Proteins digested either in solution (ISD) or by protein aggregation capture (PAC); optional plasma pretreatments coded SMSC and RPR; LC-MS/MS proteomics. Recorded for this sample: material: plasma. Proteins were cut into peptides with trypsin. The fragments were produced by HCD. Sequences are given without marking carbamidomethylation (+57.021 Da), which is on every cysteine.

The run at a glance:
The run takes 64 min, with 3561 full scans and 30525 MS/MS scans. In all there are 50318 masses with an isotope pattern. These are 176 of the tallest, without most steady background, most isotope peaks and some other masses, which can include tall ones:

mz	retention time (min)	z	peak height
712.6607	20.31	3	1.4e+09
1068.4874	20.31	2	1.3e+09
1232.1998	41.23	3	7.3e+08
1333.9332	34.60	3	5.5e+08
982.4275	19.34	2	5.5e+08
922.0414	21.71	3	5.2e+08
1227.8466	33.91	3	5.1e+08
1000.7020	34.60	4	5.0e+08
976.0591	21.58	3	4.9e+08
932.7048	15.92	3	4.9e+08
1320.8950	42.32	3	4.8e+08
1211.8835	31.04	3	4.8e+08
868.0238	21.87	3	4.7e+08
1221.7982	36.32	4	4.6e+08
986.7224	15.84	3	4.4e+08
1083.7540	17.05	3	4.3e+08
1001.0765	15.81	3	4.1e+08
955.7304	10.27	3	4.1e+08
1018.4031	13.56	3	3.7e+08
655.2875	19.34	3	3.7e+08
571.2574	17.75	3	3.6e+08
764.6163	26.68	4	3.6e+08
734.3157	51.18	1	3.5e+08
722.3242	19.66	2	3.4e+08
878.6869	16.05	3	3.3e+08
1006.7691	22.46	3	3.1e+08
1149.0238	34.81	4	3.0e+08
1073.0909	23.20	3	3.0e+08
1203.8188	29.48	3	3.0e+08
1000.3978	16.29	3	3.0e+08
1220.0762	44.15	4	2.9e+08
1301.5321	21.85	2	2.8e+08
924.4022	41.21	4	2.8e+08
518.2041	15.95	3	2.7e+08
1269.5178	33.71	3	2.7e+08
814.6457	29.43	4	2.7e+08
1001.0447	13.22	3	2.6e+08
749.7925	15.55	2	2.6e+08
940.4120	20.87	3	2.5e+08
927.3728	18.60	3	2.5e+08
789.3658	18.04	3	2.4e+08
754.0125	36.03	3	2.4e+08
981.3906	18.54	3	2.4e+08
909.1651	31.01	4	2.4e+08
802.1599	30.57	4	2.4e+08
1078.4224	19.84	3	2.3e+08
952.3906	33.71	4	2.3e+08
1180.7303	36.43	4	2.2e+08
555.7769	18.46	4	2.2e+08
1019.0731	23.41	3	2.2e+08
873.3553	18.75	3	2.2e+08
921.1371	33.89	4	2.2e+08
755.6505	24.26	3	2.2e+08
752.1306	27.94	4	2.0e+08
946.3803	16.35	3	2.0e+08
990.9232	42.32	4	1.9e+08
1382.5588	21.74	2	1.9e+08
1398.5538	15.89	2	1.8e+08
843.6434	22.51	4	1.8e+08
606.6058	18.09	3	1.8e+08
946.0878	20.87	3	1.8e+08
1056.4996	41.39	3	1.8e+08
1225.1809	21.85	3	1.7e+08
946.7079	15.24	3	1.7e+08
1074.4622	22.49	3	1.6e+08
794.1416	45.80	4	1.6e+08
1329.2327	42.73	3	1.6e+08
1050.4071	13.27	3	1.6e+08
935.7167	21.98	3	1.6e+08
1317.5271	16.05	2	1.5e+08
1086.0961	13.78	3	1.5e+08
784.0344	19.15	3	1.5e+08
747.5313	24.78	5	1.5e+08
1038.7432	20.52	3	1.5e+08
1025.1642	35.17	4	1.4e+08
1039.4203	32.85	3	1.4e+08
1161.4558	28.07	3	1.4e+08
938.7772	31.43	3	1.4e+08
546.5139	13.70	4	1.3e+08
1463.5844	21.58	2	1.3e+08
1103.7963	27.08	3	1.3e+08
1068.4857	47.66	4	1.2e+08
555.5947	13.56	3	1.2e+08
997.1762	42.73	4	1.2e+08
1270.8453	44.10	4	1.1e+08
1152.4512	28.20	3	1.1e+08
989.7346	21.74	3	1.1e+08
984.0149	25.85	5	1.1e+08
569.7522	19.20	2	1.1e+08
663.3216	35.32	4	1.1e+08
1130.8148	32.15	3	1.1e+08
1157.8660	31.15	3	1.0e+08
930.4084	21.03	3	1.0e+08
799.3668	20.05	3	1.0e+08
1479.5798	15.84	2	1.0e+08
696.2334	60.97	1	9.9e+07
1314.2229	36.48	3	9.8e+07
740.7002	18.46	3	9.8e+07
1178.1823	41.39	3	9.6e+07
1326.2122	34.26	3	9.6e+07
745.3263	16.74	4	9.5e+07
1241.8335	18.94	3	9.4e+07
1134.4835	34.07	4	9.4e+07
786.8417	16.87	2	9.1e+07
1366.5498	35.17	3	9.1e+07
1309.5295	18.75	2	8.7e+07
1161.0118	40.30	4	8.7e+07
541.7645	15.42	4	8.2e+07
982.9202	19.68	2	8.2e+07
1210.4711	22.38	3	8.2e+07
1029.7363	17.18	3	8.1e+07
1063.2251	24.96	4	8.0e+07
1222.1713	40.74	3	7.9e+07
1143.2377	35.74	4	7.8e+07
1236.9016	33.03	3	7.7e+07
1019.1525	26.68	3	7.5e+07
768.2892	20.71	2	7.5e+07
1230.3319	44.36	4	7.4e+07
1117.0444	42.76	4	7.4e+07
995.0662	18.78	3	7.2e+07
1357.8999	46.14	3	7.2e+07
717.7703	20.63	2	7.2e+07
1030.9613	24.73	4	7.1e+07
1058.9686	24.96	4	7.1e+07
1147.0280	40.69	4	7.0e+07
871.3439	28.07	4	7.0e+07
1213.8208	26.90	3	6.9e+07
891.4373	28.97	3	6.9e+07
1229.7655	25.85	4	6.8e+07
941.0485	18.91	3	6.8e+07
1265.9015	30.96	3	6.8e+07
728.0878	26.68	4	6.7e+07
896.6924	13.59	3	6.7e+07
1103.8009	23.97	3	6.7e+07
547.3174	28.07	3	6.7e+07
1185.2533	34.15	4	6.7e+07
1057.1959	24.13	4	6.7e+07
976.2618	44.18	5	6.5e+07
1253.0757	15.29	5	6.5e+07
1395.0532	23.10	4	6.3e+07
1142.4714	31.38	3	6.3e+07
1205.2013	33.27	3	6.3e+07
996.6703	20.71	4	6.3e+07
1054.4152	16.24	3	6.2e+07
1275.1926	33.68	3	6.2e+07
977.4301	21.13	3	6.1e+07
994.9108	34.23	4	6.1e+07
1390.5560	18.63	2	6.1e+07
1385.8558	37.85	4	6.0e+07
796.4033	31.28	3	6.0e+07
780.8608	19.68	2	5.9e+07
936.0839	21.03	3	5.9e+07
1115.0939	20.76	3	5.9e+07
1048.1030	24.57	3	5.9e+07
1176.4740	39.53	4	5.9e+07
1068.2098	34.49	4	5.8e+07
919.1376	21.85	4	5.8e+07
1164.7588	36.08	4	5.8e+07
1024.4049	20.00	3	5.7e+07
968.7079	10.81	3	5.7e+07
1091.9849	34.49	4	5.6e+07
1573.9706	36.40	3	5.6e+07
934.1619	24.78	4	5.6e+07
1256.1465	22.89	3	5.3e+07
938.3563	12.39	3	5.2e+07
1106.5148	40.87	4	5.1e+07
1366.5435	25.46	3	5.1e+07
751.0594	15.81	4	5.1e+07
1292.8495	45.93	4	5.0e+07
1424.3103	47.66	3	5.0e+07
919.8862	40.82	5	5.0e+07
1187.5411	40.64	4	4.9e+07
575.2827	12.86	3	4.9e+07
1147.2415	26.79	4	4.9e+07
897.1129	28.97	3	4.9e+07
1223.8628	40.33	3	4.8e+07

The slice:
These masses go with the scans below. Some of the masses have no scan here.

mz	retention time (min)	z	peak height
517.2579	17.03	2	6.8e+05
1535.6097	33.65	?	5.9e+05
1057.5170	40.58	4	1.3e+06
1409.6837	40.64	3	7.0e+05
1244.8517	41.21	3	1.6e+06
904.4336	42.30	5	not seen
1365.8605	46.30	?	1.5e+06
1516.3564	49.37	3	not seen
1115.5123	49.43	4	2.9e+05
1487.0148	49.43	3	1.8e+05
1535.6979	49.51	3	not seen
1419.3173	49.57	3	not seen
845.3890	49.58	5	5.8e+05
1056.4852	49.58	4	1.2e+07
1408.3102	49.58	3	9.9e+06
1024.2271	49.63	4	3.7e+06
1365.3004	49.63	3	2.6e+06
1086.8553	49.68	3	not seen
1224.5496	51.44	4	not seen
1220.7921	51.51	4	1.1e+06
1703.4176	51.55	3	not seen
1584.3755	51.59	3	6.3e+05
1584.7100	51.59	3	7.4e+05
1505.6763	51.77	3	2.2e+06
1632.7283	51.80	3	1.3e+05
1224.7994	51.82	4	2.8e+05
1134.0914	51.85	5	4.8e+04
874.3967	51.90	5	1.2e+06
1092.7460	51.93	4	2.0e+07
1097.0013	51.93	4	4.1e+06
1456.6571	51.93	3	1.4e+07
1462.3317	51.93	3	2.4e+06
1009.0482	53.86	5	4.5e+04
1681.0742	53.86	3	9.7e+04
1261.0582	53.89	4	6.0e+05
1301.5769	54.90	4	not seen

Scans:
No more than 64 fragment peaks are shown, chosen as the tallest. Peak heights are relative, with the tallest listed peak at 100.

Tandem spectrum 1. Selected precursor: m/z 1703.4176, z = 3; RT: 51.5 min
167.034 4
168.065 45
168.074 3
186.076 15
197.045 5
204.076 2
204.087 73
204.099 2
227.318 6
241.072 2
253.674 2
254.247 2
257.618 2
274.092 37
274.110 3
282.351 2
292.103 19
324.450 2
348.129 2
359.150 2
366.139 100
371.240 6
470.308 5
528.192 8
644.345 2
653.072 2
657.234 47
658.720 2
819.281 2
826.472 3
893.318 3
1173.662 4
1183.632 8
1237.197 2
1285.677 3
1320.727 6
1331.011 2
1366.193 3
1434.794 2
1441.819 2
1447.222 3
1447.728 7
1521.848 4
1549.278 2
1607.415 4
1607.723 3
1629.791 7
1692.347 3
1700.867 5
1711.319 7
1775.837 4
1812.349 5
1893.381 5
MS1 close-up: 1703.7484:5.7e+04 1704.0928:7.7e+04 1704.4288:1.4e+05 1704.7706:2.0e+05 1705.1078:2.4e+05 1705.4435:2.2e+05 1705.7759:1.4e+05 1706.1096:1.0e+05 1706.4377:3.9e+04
Annotation:
371.240 → y3+
470.308 → y4+
826.472 → y7+
1173.662 → y10+
1320.727 → y11+
168.065 → HexNAc-2H2O oxonium
186.076 → HexNAc-H2O oxonium
204.087 → HexNAc oxonium
274.092 → NeuAc-H2O oxonium
292.103 → NeuAc oxonium
366.139 → HexHexNAc oxonium
528.192 → Hex2HexNAc oxonium
657.234 → HexHexNAcNeuAc oxonium
1183.632 → Y1++
1366.193 → Y3++
1447.222 → Y4++
1447.728 → Y4++ isotope
Proposed sequence: VSNQTLSLFFTVLQDVPVR carrying about 2944 Da of N-glycan of unsettled composition, taking the precursor as the M+1 isotope peak
How sure: probable

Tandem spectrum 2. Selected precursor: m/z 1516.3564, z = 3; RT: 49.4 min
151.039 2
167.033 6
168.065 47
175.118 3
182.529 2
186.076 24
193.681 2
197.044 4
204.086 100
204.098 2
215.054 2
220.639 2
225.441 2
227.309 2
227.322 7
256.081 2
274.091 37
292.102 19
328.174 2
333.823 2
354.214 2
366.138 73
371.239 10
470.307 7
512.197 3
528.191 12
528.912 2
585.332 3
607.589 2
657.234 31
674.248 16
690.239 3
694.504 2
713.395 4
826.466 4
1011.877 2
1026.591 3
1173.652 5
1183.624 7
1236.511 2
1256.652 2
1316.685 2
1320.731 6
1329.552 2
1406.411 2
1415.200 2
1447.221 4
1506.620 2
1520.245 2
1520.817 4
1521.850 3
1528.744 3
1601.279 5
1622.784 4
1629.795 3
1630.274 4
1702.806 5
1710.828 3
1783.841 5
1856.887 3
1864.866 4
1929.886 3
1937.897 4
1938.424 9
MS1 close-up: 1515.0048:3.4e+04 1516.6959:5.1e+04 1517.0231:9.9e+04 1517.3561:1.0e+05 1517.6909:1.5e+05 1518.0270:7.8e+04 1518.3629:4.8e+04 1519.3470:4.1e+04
Annotation:
175.118 → y1+
371.239 → y3+
470.307 → y4+
585.332 → y5+
713.395 → y6+
826.466 → y7+
1026.591 → y9+
1173.652 → y10+
1320.731 → y11+
1520.817 → y13+
354.214 → y3-NH3+
168.065 → HexNAc-2H2O oxonium
186.076 → HexNAc-H2O oxonium
204.086 → HexNAc oxonium
274.091 → NeuAc-H2O oxonium
292.102 → NeuAc oxonium
366.138 → HexHexNAc oxonium
512.197 → HexHexNAcFuc oxonium
528.191 → Hex2HexNAc oxonium
657.234 → HexHexNAcNeuAc oxonium
1183.624 → Y1++
1256.652 → Y1+Fuc++
1447.221 → Y4++
Proposed sequence: VSNQTLSLFFTVLQDVPVR with an N-glycan of about 2384 Da, composition not settled
How sure: probable

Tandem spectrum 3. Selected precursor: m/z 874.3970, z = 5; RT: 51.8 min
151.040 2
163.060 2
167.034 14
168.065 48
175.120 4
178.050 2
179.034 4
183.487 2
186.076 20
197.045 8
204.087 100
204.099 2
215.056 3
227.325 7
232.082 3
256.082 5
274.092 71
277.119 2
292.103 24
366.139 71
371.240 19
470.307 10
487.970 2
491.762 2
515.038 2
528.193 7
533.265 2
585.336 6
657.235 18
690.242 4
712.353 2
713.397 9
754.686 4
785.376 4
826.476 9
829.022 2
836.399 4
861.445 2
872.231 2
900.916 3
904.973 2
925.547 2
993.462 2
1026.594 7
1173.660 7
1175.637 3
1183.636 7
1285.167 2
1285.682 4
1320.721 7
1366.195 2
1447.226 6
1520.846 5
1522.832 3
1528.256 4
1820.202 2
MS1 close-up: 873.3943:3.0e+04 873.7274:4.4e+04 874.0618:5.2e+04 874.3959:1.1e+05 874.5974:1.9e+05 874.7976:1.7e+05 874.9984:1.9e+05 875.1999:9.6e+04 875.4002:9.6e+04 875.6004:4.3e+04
Annotation:
175.120 → y1+
371.240 → y3+
470.307 → y4+
585.336 → y5+
713.397 → y6+
826.476 → y7+
925.547 → y8+
1026.594 → y9+
1173.660 → y10+
1320.721 → y11+
1520.846 → y13+
712.353 → b7-H2O+
168.065 → HexNAc-2H2O oxonium
186.076 → HexNAc-H2O oxonium
204.087 → HexNAc oxonium
274.092 → NeuAc-H2O oxonium
292.103 → NeuAc oxonium
366.139 → HexHexNAc oxonium
528.193 → Hex2HexNAc oxonium
657.235 → HexHexNAcNeuAc oxonium
1183.636 → Y1++
1285.167 → Y2++
1366.195 → Y3++
1447.226 → Y4++
1528.256 → Y5++
Proposed sequence: VSN(+2204.77)QTLSLFFTVLQDVPVR
How sure: probable

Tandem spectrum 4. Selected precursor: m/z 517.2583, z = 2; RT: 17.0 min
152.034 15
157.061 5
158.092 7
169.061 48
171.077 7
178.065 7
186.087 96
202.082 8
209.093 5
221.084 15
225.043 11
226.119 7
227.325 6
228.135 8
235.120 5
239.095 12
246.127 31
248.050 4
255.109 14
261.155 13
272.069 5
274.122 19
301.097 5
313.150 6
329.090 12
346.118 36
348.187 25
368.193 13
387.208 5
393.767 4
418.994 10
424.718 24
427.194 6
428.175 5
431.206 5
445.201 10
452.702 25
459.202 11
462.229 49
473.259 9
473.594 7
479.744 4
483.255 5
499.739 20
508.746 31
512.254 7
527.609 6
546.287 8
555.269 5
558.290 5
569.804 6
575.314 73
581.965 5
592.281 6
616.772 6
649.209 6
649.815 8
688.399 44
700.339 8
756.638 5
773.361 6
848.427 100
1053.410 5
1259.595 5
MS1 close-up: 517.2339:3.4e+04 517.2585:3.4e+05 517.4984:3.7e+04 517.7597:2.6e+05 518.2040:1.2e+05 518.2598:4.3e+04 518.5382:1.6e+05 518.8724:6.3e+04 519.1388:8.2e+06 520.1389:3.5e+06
Annotation:
261.155 → y2+
348.187 → y3+
462.229 → y4+
575.314 → y5+
688.399 → y6+
848.427 → y7+
424.718 → y7++
186.087 → b2+
346.118 → b3+
459.202 → b4+
773.361 → b7+
445.201 → y4-NH3+
558.290 → y5-NH3+
479.744 → y8-H2O++
169.061 → b2-NH3+
329.090 → b3-NH3+
158.092 → a2+
431.206 → a4+
508.746 → parent-NH3++
202.082 → int. NS
228.135 → int. IN
246.127 → int. CI-CO
274.122 → int. CI
387.208 → int. CII
Proposed sequence: GQCIINSNK
How sure: confident

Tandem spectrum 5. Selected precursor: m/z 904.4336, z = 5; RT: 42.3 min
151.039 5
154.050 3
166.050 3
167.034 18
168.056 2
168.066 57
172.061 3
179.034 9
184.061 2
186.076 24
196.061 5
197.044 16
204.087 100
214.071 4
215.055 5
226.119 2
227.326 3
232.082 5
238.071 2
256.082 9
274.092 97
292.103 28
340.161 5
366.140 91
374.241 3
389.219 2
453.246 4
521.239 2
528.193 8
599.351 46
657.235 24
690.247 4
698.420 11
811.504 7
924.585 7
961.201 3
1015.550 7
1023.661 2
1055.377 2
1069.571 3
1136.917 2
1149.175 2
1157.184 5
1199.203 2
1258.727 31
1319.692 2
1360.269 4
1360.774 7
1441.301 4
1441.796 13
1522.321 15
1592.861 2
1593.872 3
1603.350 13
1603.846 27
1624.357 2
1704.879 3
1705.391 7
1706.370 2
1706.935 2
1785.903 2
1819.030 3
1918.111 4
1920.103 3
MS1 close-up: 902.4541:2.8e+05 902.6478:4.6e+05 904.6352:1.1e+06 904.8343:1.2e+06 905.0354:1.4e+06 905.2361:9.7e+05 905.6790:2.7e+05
Annotation:
374.241 → y3+
599.351 → y5+
698.420 → y6+
811.504 → y7+
924.585 → y8+
1023.661 → y9+
168.066 → HexNAc-2H2O oxonium
186.076 → HexNAc-H2O oxonium
204.087 → HexNAc oxonium
274.092 → NeuAc-H2O oxonium
292.103 → NeuAc oxonium
366.140 → HexHexNAc oxonium
528.193 → Hex2HexNAc oxonium
657.235 → HexHexNAcNeuAc oxonium
961.201 → Y3+++
1157.184 → Y0++
1258.727 → Y1++
1360.269 → Y2++
1441.301 → Y3++
1522.321 → Y4++
1603.350 → Y5++
226.119 → int. PQ
340.161 → int. PQN
453.246 → int. PQNL
1360.774 → Y2++ isotope
1441.796 → Y3++ isotope
1603.846 → Y5++ isotope
Proposed sequence: VGQLQLSHN(+2204.77)LSLVILVPQNLK
How sure: probable

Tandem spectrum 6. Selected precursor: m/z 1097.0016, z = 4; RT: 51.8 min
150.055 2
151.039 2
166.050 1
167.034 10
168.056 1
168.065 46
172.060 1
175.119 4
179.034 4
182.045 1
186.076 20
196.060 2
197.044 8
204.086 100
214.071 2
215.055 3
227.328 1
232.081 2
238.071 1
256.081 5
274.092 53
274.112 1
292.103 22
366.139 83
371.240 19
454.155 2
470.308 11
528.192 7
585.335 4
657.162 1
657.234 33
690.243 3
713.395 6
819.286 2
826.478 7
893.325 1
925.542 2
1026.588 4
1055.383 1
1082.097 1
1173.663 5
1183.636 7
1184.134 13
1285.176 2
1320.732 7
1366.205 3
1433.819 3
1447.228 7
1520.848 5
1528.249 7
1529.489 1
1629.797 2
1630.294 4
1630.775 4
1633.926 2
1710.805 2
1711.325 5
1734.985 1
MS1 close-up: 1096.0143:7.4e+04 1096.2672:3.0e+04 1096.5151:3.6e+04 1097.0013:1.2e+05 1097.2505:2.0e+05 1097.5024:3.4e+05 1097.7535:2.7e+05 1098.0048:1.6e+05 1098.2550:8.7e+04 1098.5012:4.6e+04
Annotation:
175.119 → y1+
371.240 → y3+
470.308 → y4+
585.335 → y5+
713.395 → y6+
826.478 → y7+
925.542 → y8+
1026.588 → y9+
1173.663 → y10+
1320.732 → y11+
1433.819 → y12+
1520.848 → y13+
1633.926 → y14+
1734.985 → y15+
168.065 → HexNAc-2H2O oxonium
186.076 → HexNAc-H2O oxonium
204.086 → HexNAc oxonium
274.092 → NeuAc-H2O oxonium
292.103 → NeuAc oxonium
366.139 → HexHexNAc oxonium
528.192 → Hex2HexNAc oxonium
657.234 → HexHexNAcNeuAc oxonium
1082.097 → Y0++
1183.636 → Y1++
1285.176 → Y2++
1366.205 → Y3++
1447.228 → Y4++
1528.249 → Y5++
1184.134 → Y1++ isotope
Proposed sequence: VSNQTLSLFFTVLQDVPVR with an N-glycan of about 2222 Da, composition not settled
How sure: probable

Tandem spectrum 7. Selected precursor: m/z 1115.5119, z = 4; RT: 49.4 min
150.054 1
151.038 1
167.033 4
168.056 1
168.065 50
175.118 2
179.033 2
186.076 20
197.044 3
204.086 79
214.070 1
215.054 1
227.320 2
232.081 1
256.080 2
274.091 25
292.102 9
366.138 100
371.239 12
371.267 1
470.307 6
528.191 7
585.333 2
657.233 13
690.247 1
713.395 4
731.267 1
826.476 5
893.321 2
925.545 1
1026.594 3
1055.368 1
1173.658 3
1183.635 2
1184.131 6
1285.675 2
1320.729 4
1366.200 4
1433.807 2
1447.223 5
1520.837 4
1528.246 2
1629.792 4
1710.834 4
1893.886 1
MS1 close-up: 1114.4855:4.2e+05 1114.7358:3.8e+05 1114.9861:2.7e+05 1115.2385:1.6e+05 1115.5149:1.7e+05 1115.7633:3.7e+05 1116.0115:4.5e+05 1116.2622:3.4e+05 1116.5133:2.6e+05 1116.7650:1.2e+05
Annotation:
175.118 → y1+
371.239 → y3+
470.307 → y4+
585.333 → y5+
713.395 → y6+
826.476 → y7+
925.545 → y8+
1026.594 → y9+
1173.658 → y10+
1320.729 → y11+
1433.807 → y12+
1520.837 → y13+
168.065 → HexNAc-2H2O oxonium
186.076 → HexNAc-H2O oxonium
204.086 → HexNAc oxonium
366.138 → HexHexNAc oxonium
528.191 → Hex2HexNAc oxonium
1183.635 → Y1++
1366.200 → Y3++
1447.223 → Y4++
1528.246 → Y5++
1184.131 → Y1++ isotope
Proposed sequence: VSNQTLSLFFTVLQDVPVR plus an N-glycan near 2296 Da; its composition is open
How sure: probable

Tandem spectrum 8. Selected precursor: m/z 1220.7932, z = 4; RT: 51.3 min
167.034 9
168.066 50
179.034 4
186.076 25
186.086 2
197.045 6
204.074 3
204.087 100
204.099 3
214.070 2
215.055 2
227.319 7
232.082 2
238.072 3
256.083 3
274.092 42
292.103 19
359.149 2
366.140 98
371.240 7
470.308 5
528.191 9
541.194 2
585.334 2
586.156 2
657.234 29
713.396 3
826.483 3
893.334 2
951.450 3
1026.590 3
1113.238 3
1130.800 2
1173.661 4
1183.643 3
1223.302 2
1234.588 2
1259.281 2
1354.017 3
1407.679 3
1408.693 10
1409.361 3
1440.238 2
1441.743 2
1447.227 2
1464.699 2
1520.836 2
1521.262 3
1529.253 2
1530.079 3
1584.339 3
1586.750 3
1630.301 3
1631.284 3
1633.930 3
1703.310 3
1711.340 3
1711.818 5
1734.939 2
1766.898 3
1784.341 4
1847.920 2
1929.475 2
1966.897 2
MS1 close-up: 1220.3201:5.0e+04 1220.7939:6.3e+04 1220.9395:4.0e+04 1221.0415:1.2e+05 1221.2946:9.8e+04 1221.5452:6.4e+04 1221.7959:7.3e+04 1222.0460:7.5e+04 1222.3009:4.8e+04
Annotation:
371.240 → y3+
470.308 → y4+
585.334 → y5+
713.396 → y6+
826.483 → y7+
1026.590 → y9+
1173.661 → y10+
1520.836 → y13+
1633.930 → y14+
168.066 → HexNAc-2H2O oxonium
186.076 → HexNAc-H2O oxonium
204.087 → HexNAc oxonium
274.092 → NeuAc-H2O oxonium
292.103 → NeuAc oxonium
366.140 → HexHexNAc oxonium
528.191 → Hex2HexNAc oxonium
657.234 → HexHexNAcNeuAc oxonium
1183.643 → Y1++
1447.227 → Y4++
Proposed sequence: VSNQTLSLFFTVLQDVPVR, glycosylated (about 2717 Da of glycan, composition uncertain)
How sure: probable

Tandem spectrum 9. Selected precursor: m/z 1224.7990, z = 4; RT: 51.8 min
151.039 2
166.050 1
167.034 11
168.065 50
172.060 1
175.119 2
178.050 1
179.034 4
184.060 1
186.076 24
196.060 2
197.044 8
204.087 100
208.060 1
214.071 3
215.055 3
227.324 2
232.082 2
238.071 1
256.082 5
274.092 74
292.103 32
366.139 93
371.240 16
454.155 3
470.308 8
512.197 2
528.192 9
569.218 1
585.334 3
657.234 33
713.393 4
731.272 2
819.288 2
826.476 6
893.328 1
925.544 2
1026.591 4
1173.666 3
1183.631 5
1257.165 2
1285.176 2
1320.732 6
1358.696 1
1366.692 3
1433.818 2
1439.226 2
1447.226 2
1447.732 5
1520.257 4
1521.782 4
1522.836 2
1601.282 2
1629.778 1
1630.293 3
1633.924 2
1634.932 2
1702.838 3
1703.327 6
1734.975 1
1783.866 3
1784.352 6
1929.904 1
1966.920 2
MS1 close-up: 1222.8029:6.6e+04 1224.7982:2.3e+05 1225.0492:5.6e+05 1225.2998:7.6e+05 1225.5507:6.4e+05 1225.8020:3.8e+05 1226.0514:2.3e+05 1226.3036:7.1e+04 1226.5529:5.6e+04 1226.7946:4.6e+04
Annotation:
175.119 → y1+
371.240 → y3+
470.308 → y4+
585.334 → y5+
713.393 → y6+
826.476 → y7+
925.544 → y8+
1026.591 → y9+
1173.666 → y10+
1320.732 → y11+
1433.818 → y12+
1633.924 → y14+
1734.975 → y15+
168.065 → HexNAc-2H2O oxonium
186.076 → HexNAc-H2O oxonium
204.087 → HexNAc oxonium
274.092 → NeuAc-H2O oxonium
292.103 → NeuAc oxonium
366.139 → HexHexNAc oxonium
512.197 → HexHexNAcFuc oxonium
528.192 → Hex2HexNAc oxonium
657.234 → HexHexNAcNeuAc oxonium
1183.631 → Y1++
1285.176 → Y2++
1447.226 → Y4++
1447.732 → Y4++ isotope
1634.932 → y14+ isotope
Proposed sequence: VSNQTLSLFFTVLQDVPVR plus an N-glycan near 2733 Da; its composition is open
How sure: probable

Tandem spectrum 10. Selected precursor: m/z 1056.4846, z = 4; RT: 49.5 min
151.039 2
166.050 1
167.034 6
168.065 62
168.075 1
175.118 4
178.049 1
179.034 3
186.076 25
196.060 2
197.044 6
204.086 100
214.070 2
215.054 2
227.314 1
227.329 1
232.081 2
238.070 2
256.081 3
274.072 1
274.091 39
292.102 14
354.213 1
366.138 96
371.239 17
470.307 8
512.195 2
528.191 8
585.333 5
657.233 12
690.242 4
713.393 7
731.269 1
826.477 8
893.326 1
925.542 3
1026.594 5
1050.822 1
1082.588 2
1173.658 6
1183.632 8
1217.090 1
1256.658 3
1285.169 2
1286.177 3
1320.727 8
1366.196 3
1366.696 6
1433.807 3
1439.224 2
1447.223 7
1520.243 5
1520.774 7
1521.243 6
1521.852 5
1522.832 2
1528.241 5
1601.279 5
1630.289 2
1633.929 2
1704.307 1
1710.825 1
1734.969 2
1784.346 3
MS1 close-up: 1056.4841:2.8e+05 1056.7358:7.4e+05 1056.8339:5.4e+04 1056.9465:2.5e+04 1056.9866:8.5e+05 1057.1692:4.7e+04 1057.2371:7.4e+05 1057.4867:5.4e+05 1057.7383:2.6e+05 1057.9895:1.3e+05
Annotation:
175.118 → y1+
371.239 → y3+
470.307 → y4+
585.333 → y5+
713.393 → y6+
826.477 → y7+
925.542 → y8+
1026.594 → y9+
1173.658 → y10+
1320.727 → y11+
1433.807 → y12+
1633.929 → y14+
1734.969 → y15+
354.213 → y3-NH3+
168.065 → HexNAc-2H2O oxonium
186.076 → HexNAc-H2O oxonium
204.086 → HexNAc oxonium
274.091 → NeuAc-H2O oxonium
292.102 → NeuAc oxonium
366.138 → HexHexNAc oxonium
512.195 → HexHexNAcFuc oxonium
528.191 → Hex2HexNAc oxonium
657.233 → HexHexNAcNeuAc oxonium
1183.632 → Y1++
1256.658 → Y1+Fuc++
1285.169 → Y2++
1366.196 → Y3++
1447.223 → Y4++
1528.241 → Y5++
1366.696 → Y3++ isotope
Proposed sequence: VSN(+2059.73)QTLSLFFTVLQDVPVR
How sure: probable

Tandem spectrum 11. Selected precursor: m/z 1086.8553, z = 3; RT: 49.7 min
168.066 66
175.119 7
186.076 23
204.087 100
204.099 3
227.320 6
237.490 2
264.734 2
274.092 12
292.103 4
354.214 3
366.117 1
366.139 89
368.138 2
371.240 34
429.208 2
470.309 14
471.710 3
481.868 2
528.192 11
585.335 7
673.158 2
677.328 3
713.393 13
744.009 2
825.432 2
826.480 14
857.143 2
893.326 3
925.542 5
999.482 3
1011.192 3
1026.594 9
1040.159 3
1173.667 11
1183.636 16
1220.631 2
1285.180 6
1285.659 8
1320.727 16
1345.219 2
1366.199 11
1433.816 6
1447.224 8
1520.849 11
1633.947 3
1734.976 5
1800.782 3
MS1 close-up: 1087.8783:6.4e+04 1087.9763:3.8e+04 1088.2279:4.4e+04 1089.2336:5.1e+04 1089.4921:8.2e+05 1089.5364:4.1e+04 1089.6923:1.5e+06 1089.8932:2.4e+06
Annotation:
175.119 → y1+
371.240 → y3+
470.309 → y4+
585.335 → y5+
713.393 → y6+
826.480 → y7+
925.542 → y8+
1026.594 → y9+
1173.667 → y10+
1320.727 → y11+
1433.816 → y12+
1520.849 → y13+
1734.976 → y15+
429.208 → b4+
354.214 → y3-NH3+
1220.631 → b11-H2O+
168.066 → HexNAc-2H2O oxonium
186.076 → HexNAc-H2O oxonium
204.087 → HexNAc oxonium
366.139 → HexHexNAc oxonium
528.192 → Hex2HexNAc oxonium
1183.636 → Y1++
1285.180 → Y2++
1366.199 → Y3++
1447.224 → Y4++
Proposed sequence: VSNQTLSLFFTVLQDVPVR plus an N-glycan near 1095 Da; its composition is open
How sure: probable

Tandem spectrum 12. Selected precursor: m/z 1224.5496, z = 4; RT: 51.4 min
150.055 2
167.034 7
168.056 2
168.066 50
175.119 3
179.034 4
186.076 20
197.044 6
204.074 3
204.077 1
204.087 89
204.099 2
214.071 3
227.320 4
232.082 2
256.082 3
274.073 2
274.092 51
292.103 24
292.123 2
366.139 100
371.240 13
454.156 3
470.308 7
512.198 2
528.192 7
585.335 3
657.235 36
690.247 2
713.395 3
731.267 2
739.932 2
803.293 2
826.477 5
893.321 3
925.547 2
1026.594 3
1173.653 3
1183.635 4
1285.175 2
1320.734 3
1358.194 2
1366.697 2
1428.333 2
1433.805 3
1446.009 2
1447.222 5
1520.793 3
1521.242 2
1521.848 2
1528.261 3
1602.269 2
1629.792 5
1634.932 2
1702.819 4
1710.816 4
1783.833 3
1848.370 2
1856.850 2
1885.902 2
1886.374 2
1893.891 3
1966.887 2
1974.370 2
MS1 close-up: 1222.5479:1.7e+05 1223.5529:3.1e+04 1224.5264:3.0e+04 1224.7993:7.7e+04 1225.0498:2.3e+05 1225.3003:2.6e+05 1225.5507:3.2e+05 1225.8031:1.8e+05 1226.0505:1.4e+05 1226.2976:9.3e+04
Annotation:
175.119 → y1+
371.240 → y3+
470.308 → y4+
585.335 → y5+
713.395 → y6+
826.477 → y7+
925.547 → y8+
1026.594 → y9+
1173.653 → y10+
1320.734 → y11+
1433.805 → y12+
168.066 → HexNAc-2H2O oxonium
186.076 → HexNAc-H2O oxonium
204.087 → HexNAc oxonium
274.092 → NeuAc-H2O oxonium
292.103 → NeuAc oxonium
366.139 → HexHexNAc oxonium
528.192 → Hex2HexNAc oxonium
657.235 → HexHexNAcNeuAc oxonium
1183.635 → Y1++
1285.175 → Y2++
1447.222 → Y4++
1528.261 → Y5++
Proposed sequence: VSNQTLSLFFTVLQDVPVR, glycosylated (about 2732 Da of glycan, composition uncertain)
How sure: probable

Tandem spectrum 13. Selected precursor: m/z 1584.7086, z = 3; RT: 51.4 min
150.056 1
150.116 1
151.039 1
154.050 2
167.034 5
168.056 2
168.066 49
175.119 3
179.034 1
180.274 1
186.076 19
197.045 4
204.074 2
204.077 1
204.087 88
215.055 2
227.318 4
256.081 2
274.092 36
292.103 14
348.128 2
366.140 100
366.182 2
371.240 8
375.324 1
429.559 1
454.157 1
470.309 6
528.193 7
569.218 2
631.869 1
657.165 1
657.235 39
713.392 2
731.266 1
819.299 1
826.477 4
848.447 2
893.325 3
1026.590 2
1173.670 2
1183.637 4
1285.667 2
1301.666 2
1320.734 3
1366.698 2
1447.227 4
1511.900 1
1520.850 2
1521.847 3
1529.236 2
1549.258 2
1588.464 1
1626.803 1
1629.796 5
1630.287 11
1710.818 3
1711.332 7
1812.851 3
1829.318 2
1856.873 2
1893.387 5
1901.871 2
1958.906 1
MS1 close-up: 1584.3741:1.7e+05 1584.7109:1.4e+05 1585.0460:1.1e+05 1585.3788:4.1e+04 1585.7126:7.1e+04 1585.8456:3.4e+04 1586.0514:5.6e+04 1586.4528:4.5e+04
Annotation:
175.119 → y1+
371.240 → y3+
470.309 → y4+
713.392 → y6+
826.477 → y7+
1026.590 → y9+
1173.670 → y10+
1320.734 → y11+
1520.850 → y13+
168.066 → HexNAc-2H2O oxonium
186.076 → HexNAc-H2O oxonium
204.087 → HexNAc oxonium
366.140 → HexHexNAc oxonium
528.193 → Hex2HexNAc oxonium
1183.637 → Y1++
1447.227 → Y4++
1521.847 → y13+ isotope
Proposed sequence: VSNQTLSLFFTVLQDVPVR plus an N-glycan near 2588 Da; its composition is open, taking the precursor as the M+1 isotope peak
How sure: probable

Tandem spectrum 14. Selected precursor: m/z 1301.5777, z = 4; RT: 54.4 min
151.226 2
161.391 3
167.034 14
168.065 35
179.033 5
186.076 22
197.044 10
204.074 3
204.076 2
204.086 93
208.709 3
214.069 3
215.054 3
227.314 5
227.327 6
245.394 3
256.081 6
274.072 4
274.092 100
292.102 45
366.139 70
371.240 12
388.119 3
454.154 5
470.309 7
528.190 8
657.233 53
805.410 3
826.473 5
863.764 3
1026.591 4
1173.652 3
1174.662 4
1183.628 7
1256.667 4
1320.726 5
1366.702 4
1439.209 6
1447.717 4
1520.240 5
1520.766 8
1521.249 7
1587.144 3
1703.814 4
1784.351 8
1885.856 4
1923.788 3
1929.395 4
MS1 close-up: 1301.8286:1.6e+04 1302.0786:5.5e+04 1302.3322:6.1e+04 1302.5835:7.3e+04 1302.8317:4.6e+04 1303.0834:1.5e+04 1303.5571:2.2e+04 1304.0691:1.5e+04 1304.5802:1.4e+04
Annotation:
371.240 → y3+
470.309 → y4+
826.473 → y7+
1026.591 → y9+
1173.652 → y10+
1320.726 → y11+
168.065 → HexNAc-2H2O oxonium
186.076 → HexNAc-H2O oxonium
204.086 → HexNAc oxonium
274.092 → NeuAc-H2O oxonium
292.102 → NeuAc oxonium
366.139 → HexHexNAc oxonium
528.190 → Hex2HexNAc oxonium
657.233 → HexHexNAcNeuAc oxonium
1183.628 → Y1++
1256.667 → Y1+Fuc++
1174.662 → y10+ isotope
Proposed sequence: VSNQTLSLFFTVLQDVPVR carrying about 3040 Da of N-glycan of unsettled composition
How sure: probable

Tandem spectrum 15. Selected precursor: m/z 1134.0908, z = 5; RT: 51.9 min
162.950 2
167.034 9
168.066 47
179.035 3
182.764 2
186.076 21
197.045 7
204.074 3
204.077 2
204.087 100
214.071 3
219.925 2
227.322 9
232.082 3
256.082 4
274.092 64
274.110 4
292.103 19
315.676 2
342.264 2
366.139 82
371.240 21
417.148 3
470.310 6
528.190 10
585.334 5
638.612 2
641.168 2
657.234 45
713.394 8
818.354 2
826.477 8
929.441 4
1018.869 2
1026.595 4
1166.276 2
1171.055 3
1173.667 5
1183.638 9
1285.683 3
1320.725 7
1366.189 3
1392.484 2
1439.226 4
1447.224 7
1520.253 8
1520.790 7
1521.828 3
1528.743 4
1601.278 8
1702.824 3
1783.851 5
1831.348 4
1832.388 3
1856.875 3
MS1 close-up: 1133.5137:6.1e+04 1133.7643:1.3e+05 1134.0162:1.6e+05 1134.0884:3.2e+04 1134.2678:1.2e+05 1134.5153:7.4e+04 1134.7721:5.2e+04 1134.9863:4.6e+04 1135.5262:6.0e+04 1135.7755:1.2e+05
Annotation:
371.240 → y3+
470.310 → y4+
585.334 → y5+
713.394 → y6+
826.477 → y7+
1026.595 → y9+
1173.667 → y10+
1320.725 → y11+
168.066 → HexNAc-2H2O oxonium
186.076 → HexNAc-H2O oxonium
204.087 → HexNAc oxonium
274.092 → NeuAc-H2O oxonium
292.103 → NeuAc oxonium
366.139 → HexHexNAc oxonium
528.190 → Hex2HexNAc oxonium
657.234 → HexHexNAcNeuAc oxonium
1183.638 → Y1++
1366.189 → Y3++
1447.224 → Y4++
Proposed sequence: VSNQTLSLFFTVLQDVPVR carrying about 3502 Da of N-glycan of unsettled composition, taking the precursor as the M+1 isotope peak
How sure: probable

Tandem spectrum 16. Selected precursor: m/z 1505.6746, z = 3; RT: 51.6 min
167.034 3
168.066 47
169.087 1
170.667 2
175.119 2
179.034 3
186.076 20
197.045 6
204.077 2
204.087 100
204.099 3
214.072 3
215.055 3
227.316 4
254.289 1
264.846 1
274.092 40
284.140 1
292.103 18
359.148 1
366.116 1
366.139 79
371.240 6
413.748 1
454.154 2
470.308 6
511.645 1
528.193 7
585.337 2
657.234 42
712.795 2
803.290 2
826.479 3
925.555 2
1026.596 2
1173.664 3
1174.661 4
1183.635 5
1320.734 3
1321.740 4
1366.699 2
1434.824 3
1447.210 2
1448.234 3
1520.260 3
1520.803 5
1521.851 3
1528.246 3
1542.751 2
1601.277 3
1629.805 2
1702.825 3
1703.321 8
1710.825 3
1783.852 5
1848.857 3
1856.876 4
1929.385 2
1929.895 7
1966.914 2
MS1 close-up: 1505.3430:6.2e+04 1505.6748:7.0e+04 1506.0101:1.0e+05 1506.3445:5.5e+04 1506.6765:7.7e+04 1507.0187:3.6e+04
Annotation:
175.119 → y1+
371.240 → y3+
470.308 → y4+
585.337 → y5+
826.479 → y7+
413.748 → y7++
925.555 → y8+
1026.596 → y9+
1173.664 → y10+
1320.734 → y11+
168.066 → HexNAc-2H2O oxonium
186.076 → HexNAc-H2O oxonium
204.087 → HexNAc oxonium
274.092 → NeuAc-H2O oxonium
292.103 → NeuAc oxonium
366.139 → HexHexNAc oxonium
528.193 → Hex2HexNAc oxonium
657.234 → HexHexNAcNeuAc oxonium
1183.635 → Y1++
1528.246 → Y5++
1174.661 → y10+ isotope
1321.740 → y11+ isotope
Proposed sequence: VSNQTLSLFFTVLQDVPVR carrying about 2352 Da of N-glycan of unsettled composition
How sure: probable

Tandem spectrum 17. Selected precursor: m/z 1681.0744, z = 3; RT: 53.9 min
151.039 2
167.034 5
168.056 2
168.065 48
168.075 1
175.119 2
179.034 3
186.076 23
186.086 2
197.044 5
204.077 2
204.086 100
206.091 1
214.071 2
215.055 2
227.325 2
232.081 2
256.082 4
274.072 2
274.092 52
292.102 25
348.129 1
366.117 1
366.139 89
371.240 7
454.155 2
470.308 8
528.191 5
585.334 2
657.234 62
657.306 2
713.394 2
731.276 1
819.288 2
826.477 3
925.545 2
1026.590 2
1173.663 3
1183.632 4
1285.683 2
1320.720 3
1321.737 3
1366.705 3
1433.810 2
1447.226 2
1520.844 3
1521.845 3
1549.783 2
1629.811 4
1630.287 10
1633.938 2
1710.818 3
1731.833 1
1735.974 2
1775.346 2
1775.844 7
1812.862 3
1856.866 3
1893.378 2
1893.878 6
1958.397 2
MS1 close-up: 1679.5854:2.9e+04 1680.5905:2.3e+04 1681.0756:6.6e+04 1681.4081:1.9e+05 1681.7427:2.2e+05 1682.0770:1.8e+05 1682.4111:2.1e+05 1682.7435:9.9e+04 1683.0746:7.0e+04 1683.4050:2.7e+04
Annotation:
175.119 → y1+
371.240 → y3+
470.308 → y4+
585.334 → y5+
713.394 → y6+
826.477 → y7+
925.545 → y8+
1026.590 → y9+
1173.663 → y10+
1320.720 → y11+
1433.810 → y12+
1520.844 → y13+
1633.938 → y14+
168.065 → HexNAc-2H2O oxonium
186.076 → HexNAc-H2O oxonium
204.086 → HexNAc oxonium
274.092 → NeuAc-H2O oxonium
292.102 → NeuAc oxonium
366.139 → HexHexNAc oxonium
528.191 → Hex2HexNAc oxonium
657.234 → HexHexNAcNeuAc oxonium
1183.632 → Y1++
1447.226 → Y4++
1521.845 → y13+ isotope
Proposed sequence: VSNQTLSLFFTVLQDVPVR carrying about 2878 Da of N-glycan of unsettled composition
How sure: probable

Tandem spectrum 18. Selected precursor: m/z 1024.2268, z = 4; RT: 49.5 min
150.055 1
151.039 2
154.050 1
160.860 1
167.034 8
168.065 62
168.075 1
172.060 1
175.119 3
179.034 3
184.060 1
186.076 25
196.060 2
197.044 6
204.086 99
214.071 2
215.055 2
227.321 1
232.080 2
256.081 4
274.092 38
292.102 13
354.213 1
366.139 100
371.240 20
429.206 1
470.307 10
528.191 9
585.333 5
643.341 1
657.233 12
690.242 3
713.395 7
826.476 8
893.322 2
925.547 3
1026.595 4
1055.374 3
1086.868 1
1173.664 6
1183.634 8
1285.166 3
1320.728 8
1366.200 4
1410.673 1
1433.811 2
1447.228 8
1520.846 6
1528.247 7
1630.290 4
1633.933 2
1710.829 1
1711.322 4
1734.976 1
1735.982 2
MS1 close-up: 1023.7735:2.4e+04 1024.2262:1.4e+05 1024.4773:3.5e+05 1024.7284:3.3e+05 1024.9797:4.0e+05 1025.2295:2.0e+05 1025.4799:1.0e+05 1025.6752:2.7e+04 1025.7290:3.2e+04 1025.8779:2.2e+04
Annotation:
175.119 → y1+
371.240 → y3+
470.307 → y4+
585.333 → y5+
713.395 → y6+
826.476 → y7+
925.547 → y8+
1026.595 → y9+
1173.664 → y10+
1320.728 → y11+
1433.811 → y12+
1520.846 → y13+
1633.933 → y14+
1734.976 → y15+
429.206 → b4+
643.341 → b6+
354.213 → y3-NH3+
168.065 → HexNAc-2H2O oxonium
186.076 → HexNAc-H2O oxonium
204.086 → HexNAc oxonium
366.139 → HexHexNAc oxonium
528.191 → Hex2HexNAc oxonium
1183.634 → Y1++
1285.166 → Y2++
1366.200 → Y3++
1447.228 → Y4++
1528.247 → Y5++
1735.982 → y15+ isotope
Proposed sequence: VSNQTLSLFFTVLQDVPVR plus an N-glycan near 1931 Da; its composition is open
How sure: probable

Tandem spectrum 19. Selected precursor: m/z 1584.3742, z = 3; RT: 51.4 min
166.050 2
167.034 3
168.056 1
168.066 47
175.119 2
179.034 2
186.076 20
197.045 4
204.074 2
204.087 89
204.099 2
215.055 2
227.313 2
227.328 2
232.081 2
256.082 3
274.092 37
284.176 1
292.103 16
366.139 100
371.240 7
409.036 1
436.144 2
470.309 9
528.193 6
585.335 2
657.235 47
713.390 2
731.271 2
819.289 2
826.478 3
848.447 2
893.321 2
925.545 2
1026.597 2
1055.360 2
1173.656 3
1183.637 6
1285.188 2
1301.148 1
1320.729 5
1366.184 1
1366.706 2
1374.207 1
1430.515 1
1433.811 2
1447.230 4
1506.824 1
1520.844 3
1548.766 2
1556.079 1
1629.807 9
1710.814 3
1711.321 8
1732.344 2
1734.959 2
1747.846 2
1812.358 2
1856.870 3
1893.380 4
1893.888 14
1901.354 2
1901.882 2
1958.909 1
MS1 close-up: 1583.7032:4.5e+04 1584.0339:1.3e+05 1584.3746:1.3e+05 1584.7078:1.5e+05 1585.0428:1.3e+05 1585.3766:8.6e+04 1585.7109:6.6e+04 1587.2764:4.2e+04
Annotation:
175.119 → y1+
371.240 → y3+
470.309 → y4+
585.335 → y5+
713.390 → y6+
826.478 → y7+
925.545 → y8+
1026.597 → y9+
1173.656 → y10+
1320.729 → y11+
1433.811 → y12+
1520.844 → y13+
1734.959 → y15+
168.066 → HexNAc-2H2O oxonium
186.076 → HexNAc-H2O oxonium
204.087 → HexNAc oxonium
366.139 → HexHexNAc oxonium
528.193 → Hex2HexNAc oxonium
1183.637 → Y1++
1447.230 → Y4++
Proposed sequence: VSNQTLSLFFTVLQDVPVR, glycosylated (about 2588 Da of glycan, composition uncertain)
How sure: probable

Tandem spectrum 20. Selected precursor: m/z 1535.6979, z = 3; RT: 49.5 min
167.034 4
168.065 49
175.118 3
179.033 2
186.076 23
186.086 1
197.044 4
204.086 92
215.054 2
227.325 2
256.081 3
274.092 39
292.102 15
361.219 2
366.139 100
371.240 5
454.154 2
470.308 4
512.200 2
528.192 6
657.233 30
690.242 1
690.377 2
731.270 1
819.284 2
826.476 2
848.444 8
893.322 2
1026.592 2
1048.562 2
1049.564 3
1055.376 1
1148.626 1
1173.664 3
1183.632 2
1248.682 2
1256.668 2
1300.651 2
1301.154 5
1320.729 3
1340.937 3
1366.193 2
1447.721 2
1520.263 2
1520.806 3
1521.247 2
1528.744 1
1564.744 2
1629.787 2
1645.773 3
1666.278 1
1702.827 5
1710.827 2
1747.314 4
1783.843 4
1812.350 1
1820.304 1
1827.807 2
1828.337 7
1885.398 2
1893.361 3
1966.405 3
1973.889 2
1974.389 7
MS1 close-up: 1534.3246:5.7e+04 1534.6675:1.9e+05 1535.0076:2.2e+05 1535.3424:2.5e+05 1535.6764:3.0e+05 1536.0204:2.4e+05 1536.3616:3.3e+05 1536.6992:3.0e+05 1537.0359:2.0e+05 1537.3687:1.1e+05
Annotation:
175.118 → y1+
371.240 → y3+
470.308 → y4+
826.476 → y7+
1026.592 → y9+
1173.664 → y10+
1320.729 → y11+
168.065 → HexNAc-2H2O oxonium
186.076 → HexNAc-H2O oxonium
204.086 → HexNAc oxonium
366.139 → HexHexNAc oxonium
512.200 → HexHexNAcFuc oxonium
528.192 → Hex2HexNAc oxonium
1183.632 → Y1++
1256.668 → Y1+Fuc++
1366.193 → Y3++
Proposed sequence: VSNQTLSLFFTVLQDVPVR with an N-glycan of about 2442 Da, composition not settled
How sure: probable

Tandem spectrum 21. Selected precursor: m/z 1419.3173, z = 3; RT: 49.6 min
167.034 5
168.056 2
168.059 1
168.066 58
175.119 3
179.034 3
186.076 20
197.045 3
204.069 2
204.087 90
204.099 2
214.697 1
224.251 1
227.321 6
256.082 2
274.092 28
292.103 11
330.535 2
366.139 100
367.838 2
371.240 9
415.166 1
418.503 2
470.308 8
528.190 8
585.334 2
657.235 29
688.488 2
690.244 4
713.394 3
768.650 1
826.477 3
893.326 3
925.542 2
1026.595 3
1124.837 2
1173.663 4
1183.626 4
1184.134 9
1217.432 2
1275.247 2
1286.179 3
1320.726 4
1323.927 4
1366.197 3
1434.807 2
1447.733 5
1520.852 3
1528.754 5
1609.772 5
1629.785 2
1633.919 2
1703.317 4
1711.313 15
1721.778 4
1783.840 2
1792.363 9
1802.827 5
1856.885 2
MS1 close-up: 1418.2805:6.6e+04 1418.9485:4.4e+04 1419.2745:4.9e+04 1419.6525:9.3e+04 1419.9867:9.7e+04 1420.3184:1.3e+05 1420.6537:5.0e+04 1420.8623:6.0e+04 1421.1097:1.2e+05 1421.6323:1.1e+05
Annotation:
175.119 → y1+
371.240 → y3+
470.308 → y4+
585.334 → y5+
713.394 → y6+
826.477 → y7+
925.542 → y8+
1026.595 → y9+
1173.663 → y10+
1320.726 → y11+
1520.852 → y13+
1633.919 → y14+
168.066 → HexNAc-2H2O oxonium
186.076 → HexNAc-H2O oxonium
204.087 → HexNAc oxonium
366.139 → HexHexNAc oxonium
528.190 → Hex2HexNAc oxonium
1183.626 → Y1++
1366.197 → Y3++
1184.134 → Y1++ isotope
Proposed sequence: VSNQTLSLFFTVLQDVPVR with an N-glycan of about 2093 Da, composition not settled
How sure: probable

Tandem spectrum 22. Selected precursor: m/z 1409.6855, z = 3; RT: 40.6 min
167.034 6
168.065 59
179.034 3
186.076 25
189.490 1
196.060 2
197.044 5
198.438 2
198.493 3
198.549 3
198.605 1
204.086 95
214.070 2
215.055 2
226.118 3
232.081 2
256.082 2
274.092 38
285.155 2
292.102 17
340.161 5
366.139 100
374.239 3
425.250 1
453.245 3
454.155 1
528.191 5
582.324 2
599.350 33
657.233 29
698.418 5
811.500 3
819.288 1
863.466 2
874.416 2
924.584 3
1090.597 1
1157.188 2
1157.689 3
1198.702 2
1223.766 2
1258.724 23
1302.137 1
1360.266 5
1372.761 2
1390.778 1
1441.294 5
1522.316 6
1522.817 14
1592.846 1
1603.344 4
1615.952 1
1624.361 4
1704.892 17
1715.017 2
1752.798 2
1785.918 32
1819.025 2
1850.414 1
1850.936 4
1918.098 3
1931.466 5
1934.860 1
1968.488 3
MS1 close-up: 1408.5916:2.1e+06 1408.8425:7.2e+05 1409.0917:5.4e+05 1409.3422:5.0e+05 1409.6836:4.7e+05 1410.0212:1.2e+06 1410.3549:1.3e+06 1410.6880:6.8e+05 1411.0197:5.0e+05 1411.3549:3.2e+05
Annotation:
374.239 → y3+
599.350 → y5+
698.418 → y6+
811.500 → y7+
924.584 → y8+
1223.766 → y11+
285.155 → b3+
863.466 → b8+
1090.597 → b10+
1615.952 → b15+
1715.017 → b16+
582.324 → y5-NH3+
1372.761 → b13-NH3+
168.065 → HexNAc-2H2O oxonium
186.076 → HexNAc-H2O oxonium
204.086 → HexNAc oxonium
274.092 → NeuAc-H2O oxonium
292.102 → NeuAc oxonium
366.139 → HexHexNAc oxonium
528.191 → Hex2HexNAc oxonium
657.233 → HexHexNAcNeuAc oxonium
1157.188 → Y0++
1258.724 → Y1++
1360.266 → Y2++
1441.294 → Y3++
1522.316 → Y4++
1603.344 → Y5++
226.118 → int. PQ
340.161 → int. PQN
453.245 → int. PQNL
1157.689 → Y0++ isotope
1522.817 → Y4++ isotope
Proposed sequence: VGQLQLSHN(+1913.68)LSLVILVPQNLK
How sure: probable

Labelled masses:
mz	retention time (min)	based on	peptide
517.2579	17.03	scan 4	GQCIINSNK
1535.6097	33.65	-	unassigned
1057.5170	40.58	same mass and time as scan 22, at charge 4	VGQLQLSHN(+1913.68)LSLVILVPQNLK
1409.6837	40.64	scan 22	VGQLQLSHN(+1913.68)LSLVILVPQNLK
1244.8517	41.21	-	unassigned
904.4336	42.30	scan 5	VGQLQLSHN(+2204.77)LSLVILVPQNLK
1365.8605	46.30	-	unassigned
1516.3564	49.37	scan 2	VSNQTLSLFFTVLQDVPVR with an N-glycan of about 2384 Da, composition not settled
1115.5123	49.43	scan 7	VSNQTLSLFFTVLQDVPVR, glycosylated (about 2296 Da of glycan, composition uncertain)
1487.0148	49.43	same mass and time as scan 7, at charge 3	VSNQTLSLFFTVLQDVPVR, glycosylated (about 2296 Da of glycan, composition uncertain)
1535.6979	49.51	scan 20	VSNQTLSLFFTVLQDVPVR with an N-glycan of about 2442 Da, composition not settled
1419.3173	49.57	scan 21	VSNQTLSLFFTVLQDVPVR carrying about 2093 Da of N-glycan of unsettled composition
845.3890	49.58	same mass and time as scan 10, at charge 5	VSN(+2059.73)QTLSLFFTVLQDVPVR
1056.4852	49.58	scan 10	VSN(+2059.73)QTLSLFFTVLQDVPVR
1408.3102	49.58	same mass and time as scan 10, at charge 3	VSN(+2059.73)QTLSLFFTVLQDVPVR
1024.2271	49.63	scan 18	VSNQTLSLFFTVLQDVPVR carrying about 1931 Da of N-glycan of unsettled composition
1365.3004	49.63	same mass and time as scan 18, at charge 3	VSNQTLSLFFTVLQDVPVR plus an N-glycan near 1931 Da; its composition is open
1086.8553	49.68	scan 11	VSNQTLSLFFTVLQDVPVR plus an N-glycan near 1095 Da; its composition is open
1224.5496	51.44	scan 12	VSNQTLSLFFTVLQDVPVR with an N-glycan of about 2732 Da, composition not settled
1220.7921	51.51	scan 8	VSNQTLSLFFTVLQDVPVR with an N-glycan of about 2717 Da, composition not settled
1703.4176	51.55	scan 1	VSNQTLSLFFTVLQDVPVR, glycosylated (about 2944 Da of glycan, composition uncertain), taking the precursor as the M+1 isotope peak
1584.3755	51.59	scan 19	VSNQTLSLFFTVLQDVPVR, glycosylated (about 2588 Da of glycan, composition uncertain)
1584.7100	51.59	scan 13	VSNQTLSLFFTVLQDVPVR with an N-glycan of about 2588 Da, composition not settled, taking the precursor as the M+1 isotope peak
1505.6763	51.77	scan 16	VSNQTLSLFFTVLQDVPVR plus an N-glycan near 2352 Da; its composition is open
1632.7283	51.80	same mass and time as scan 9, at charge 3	VSNQTLSLFFTVLQDVPVR with an N-glycan of about 2733 Da, composition not settled
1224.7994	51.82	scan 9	VSNQTLSLFFTVLQDVPVR carrying about 2733 Da of N-glycan of unsettled composition
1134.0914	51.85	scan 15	VSNQTLSLFFTVLQDVPVR, glycosylated (about 3502 Da of glycan, composition uncertain), taking the precursor as the M+1 isotope peak
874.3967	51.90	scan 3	VSN(+2204.77)QTLSLFFTVLQDVPVR
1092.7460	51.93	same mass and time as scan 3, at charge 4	VSN(+2204.77)QTLSLFFTVLQDVPVR
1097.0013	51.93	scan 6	VSNQTLSLFFTVLQDVPVR, glycosylated (about 2222 Da of glycan, composition uncertain)
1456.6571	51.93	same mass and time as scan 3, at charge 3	VSN(+2204.77)QTLSLFFTVLQDVPVR
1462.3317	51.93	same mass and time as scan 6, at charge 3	VSNQTLSLFFTVLQDVPVR carrying about 2222 Da of N-glycan of unsettled composition
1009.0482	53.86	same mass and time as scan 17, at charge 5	VSNQTLSLFFTVLQDVPVR carrying about 2878 Da of N-glycan of unsettled composition
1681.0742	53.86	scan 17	VSNQTLSLFFTVLQDVPVR carrying about 2878 Da of N-glycan of unsettled composition
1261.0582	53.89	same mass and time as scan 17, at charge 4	VSNQTLSLFFTVLQDVPVR carrying about 2878 Da of N-glycan of unsettled composition
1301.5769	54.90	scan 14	VSNQTLSLFFTVLQDVPVR carrying about 3040 Da of N-glycan of unsettled composition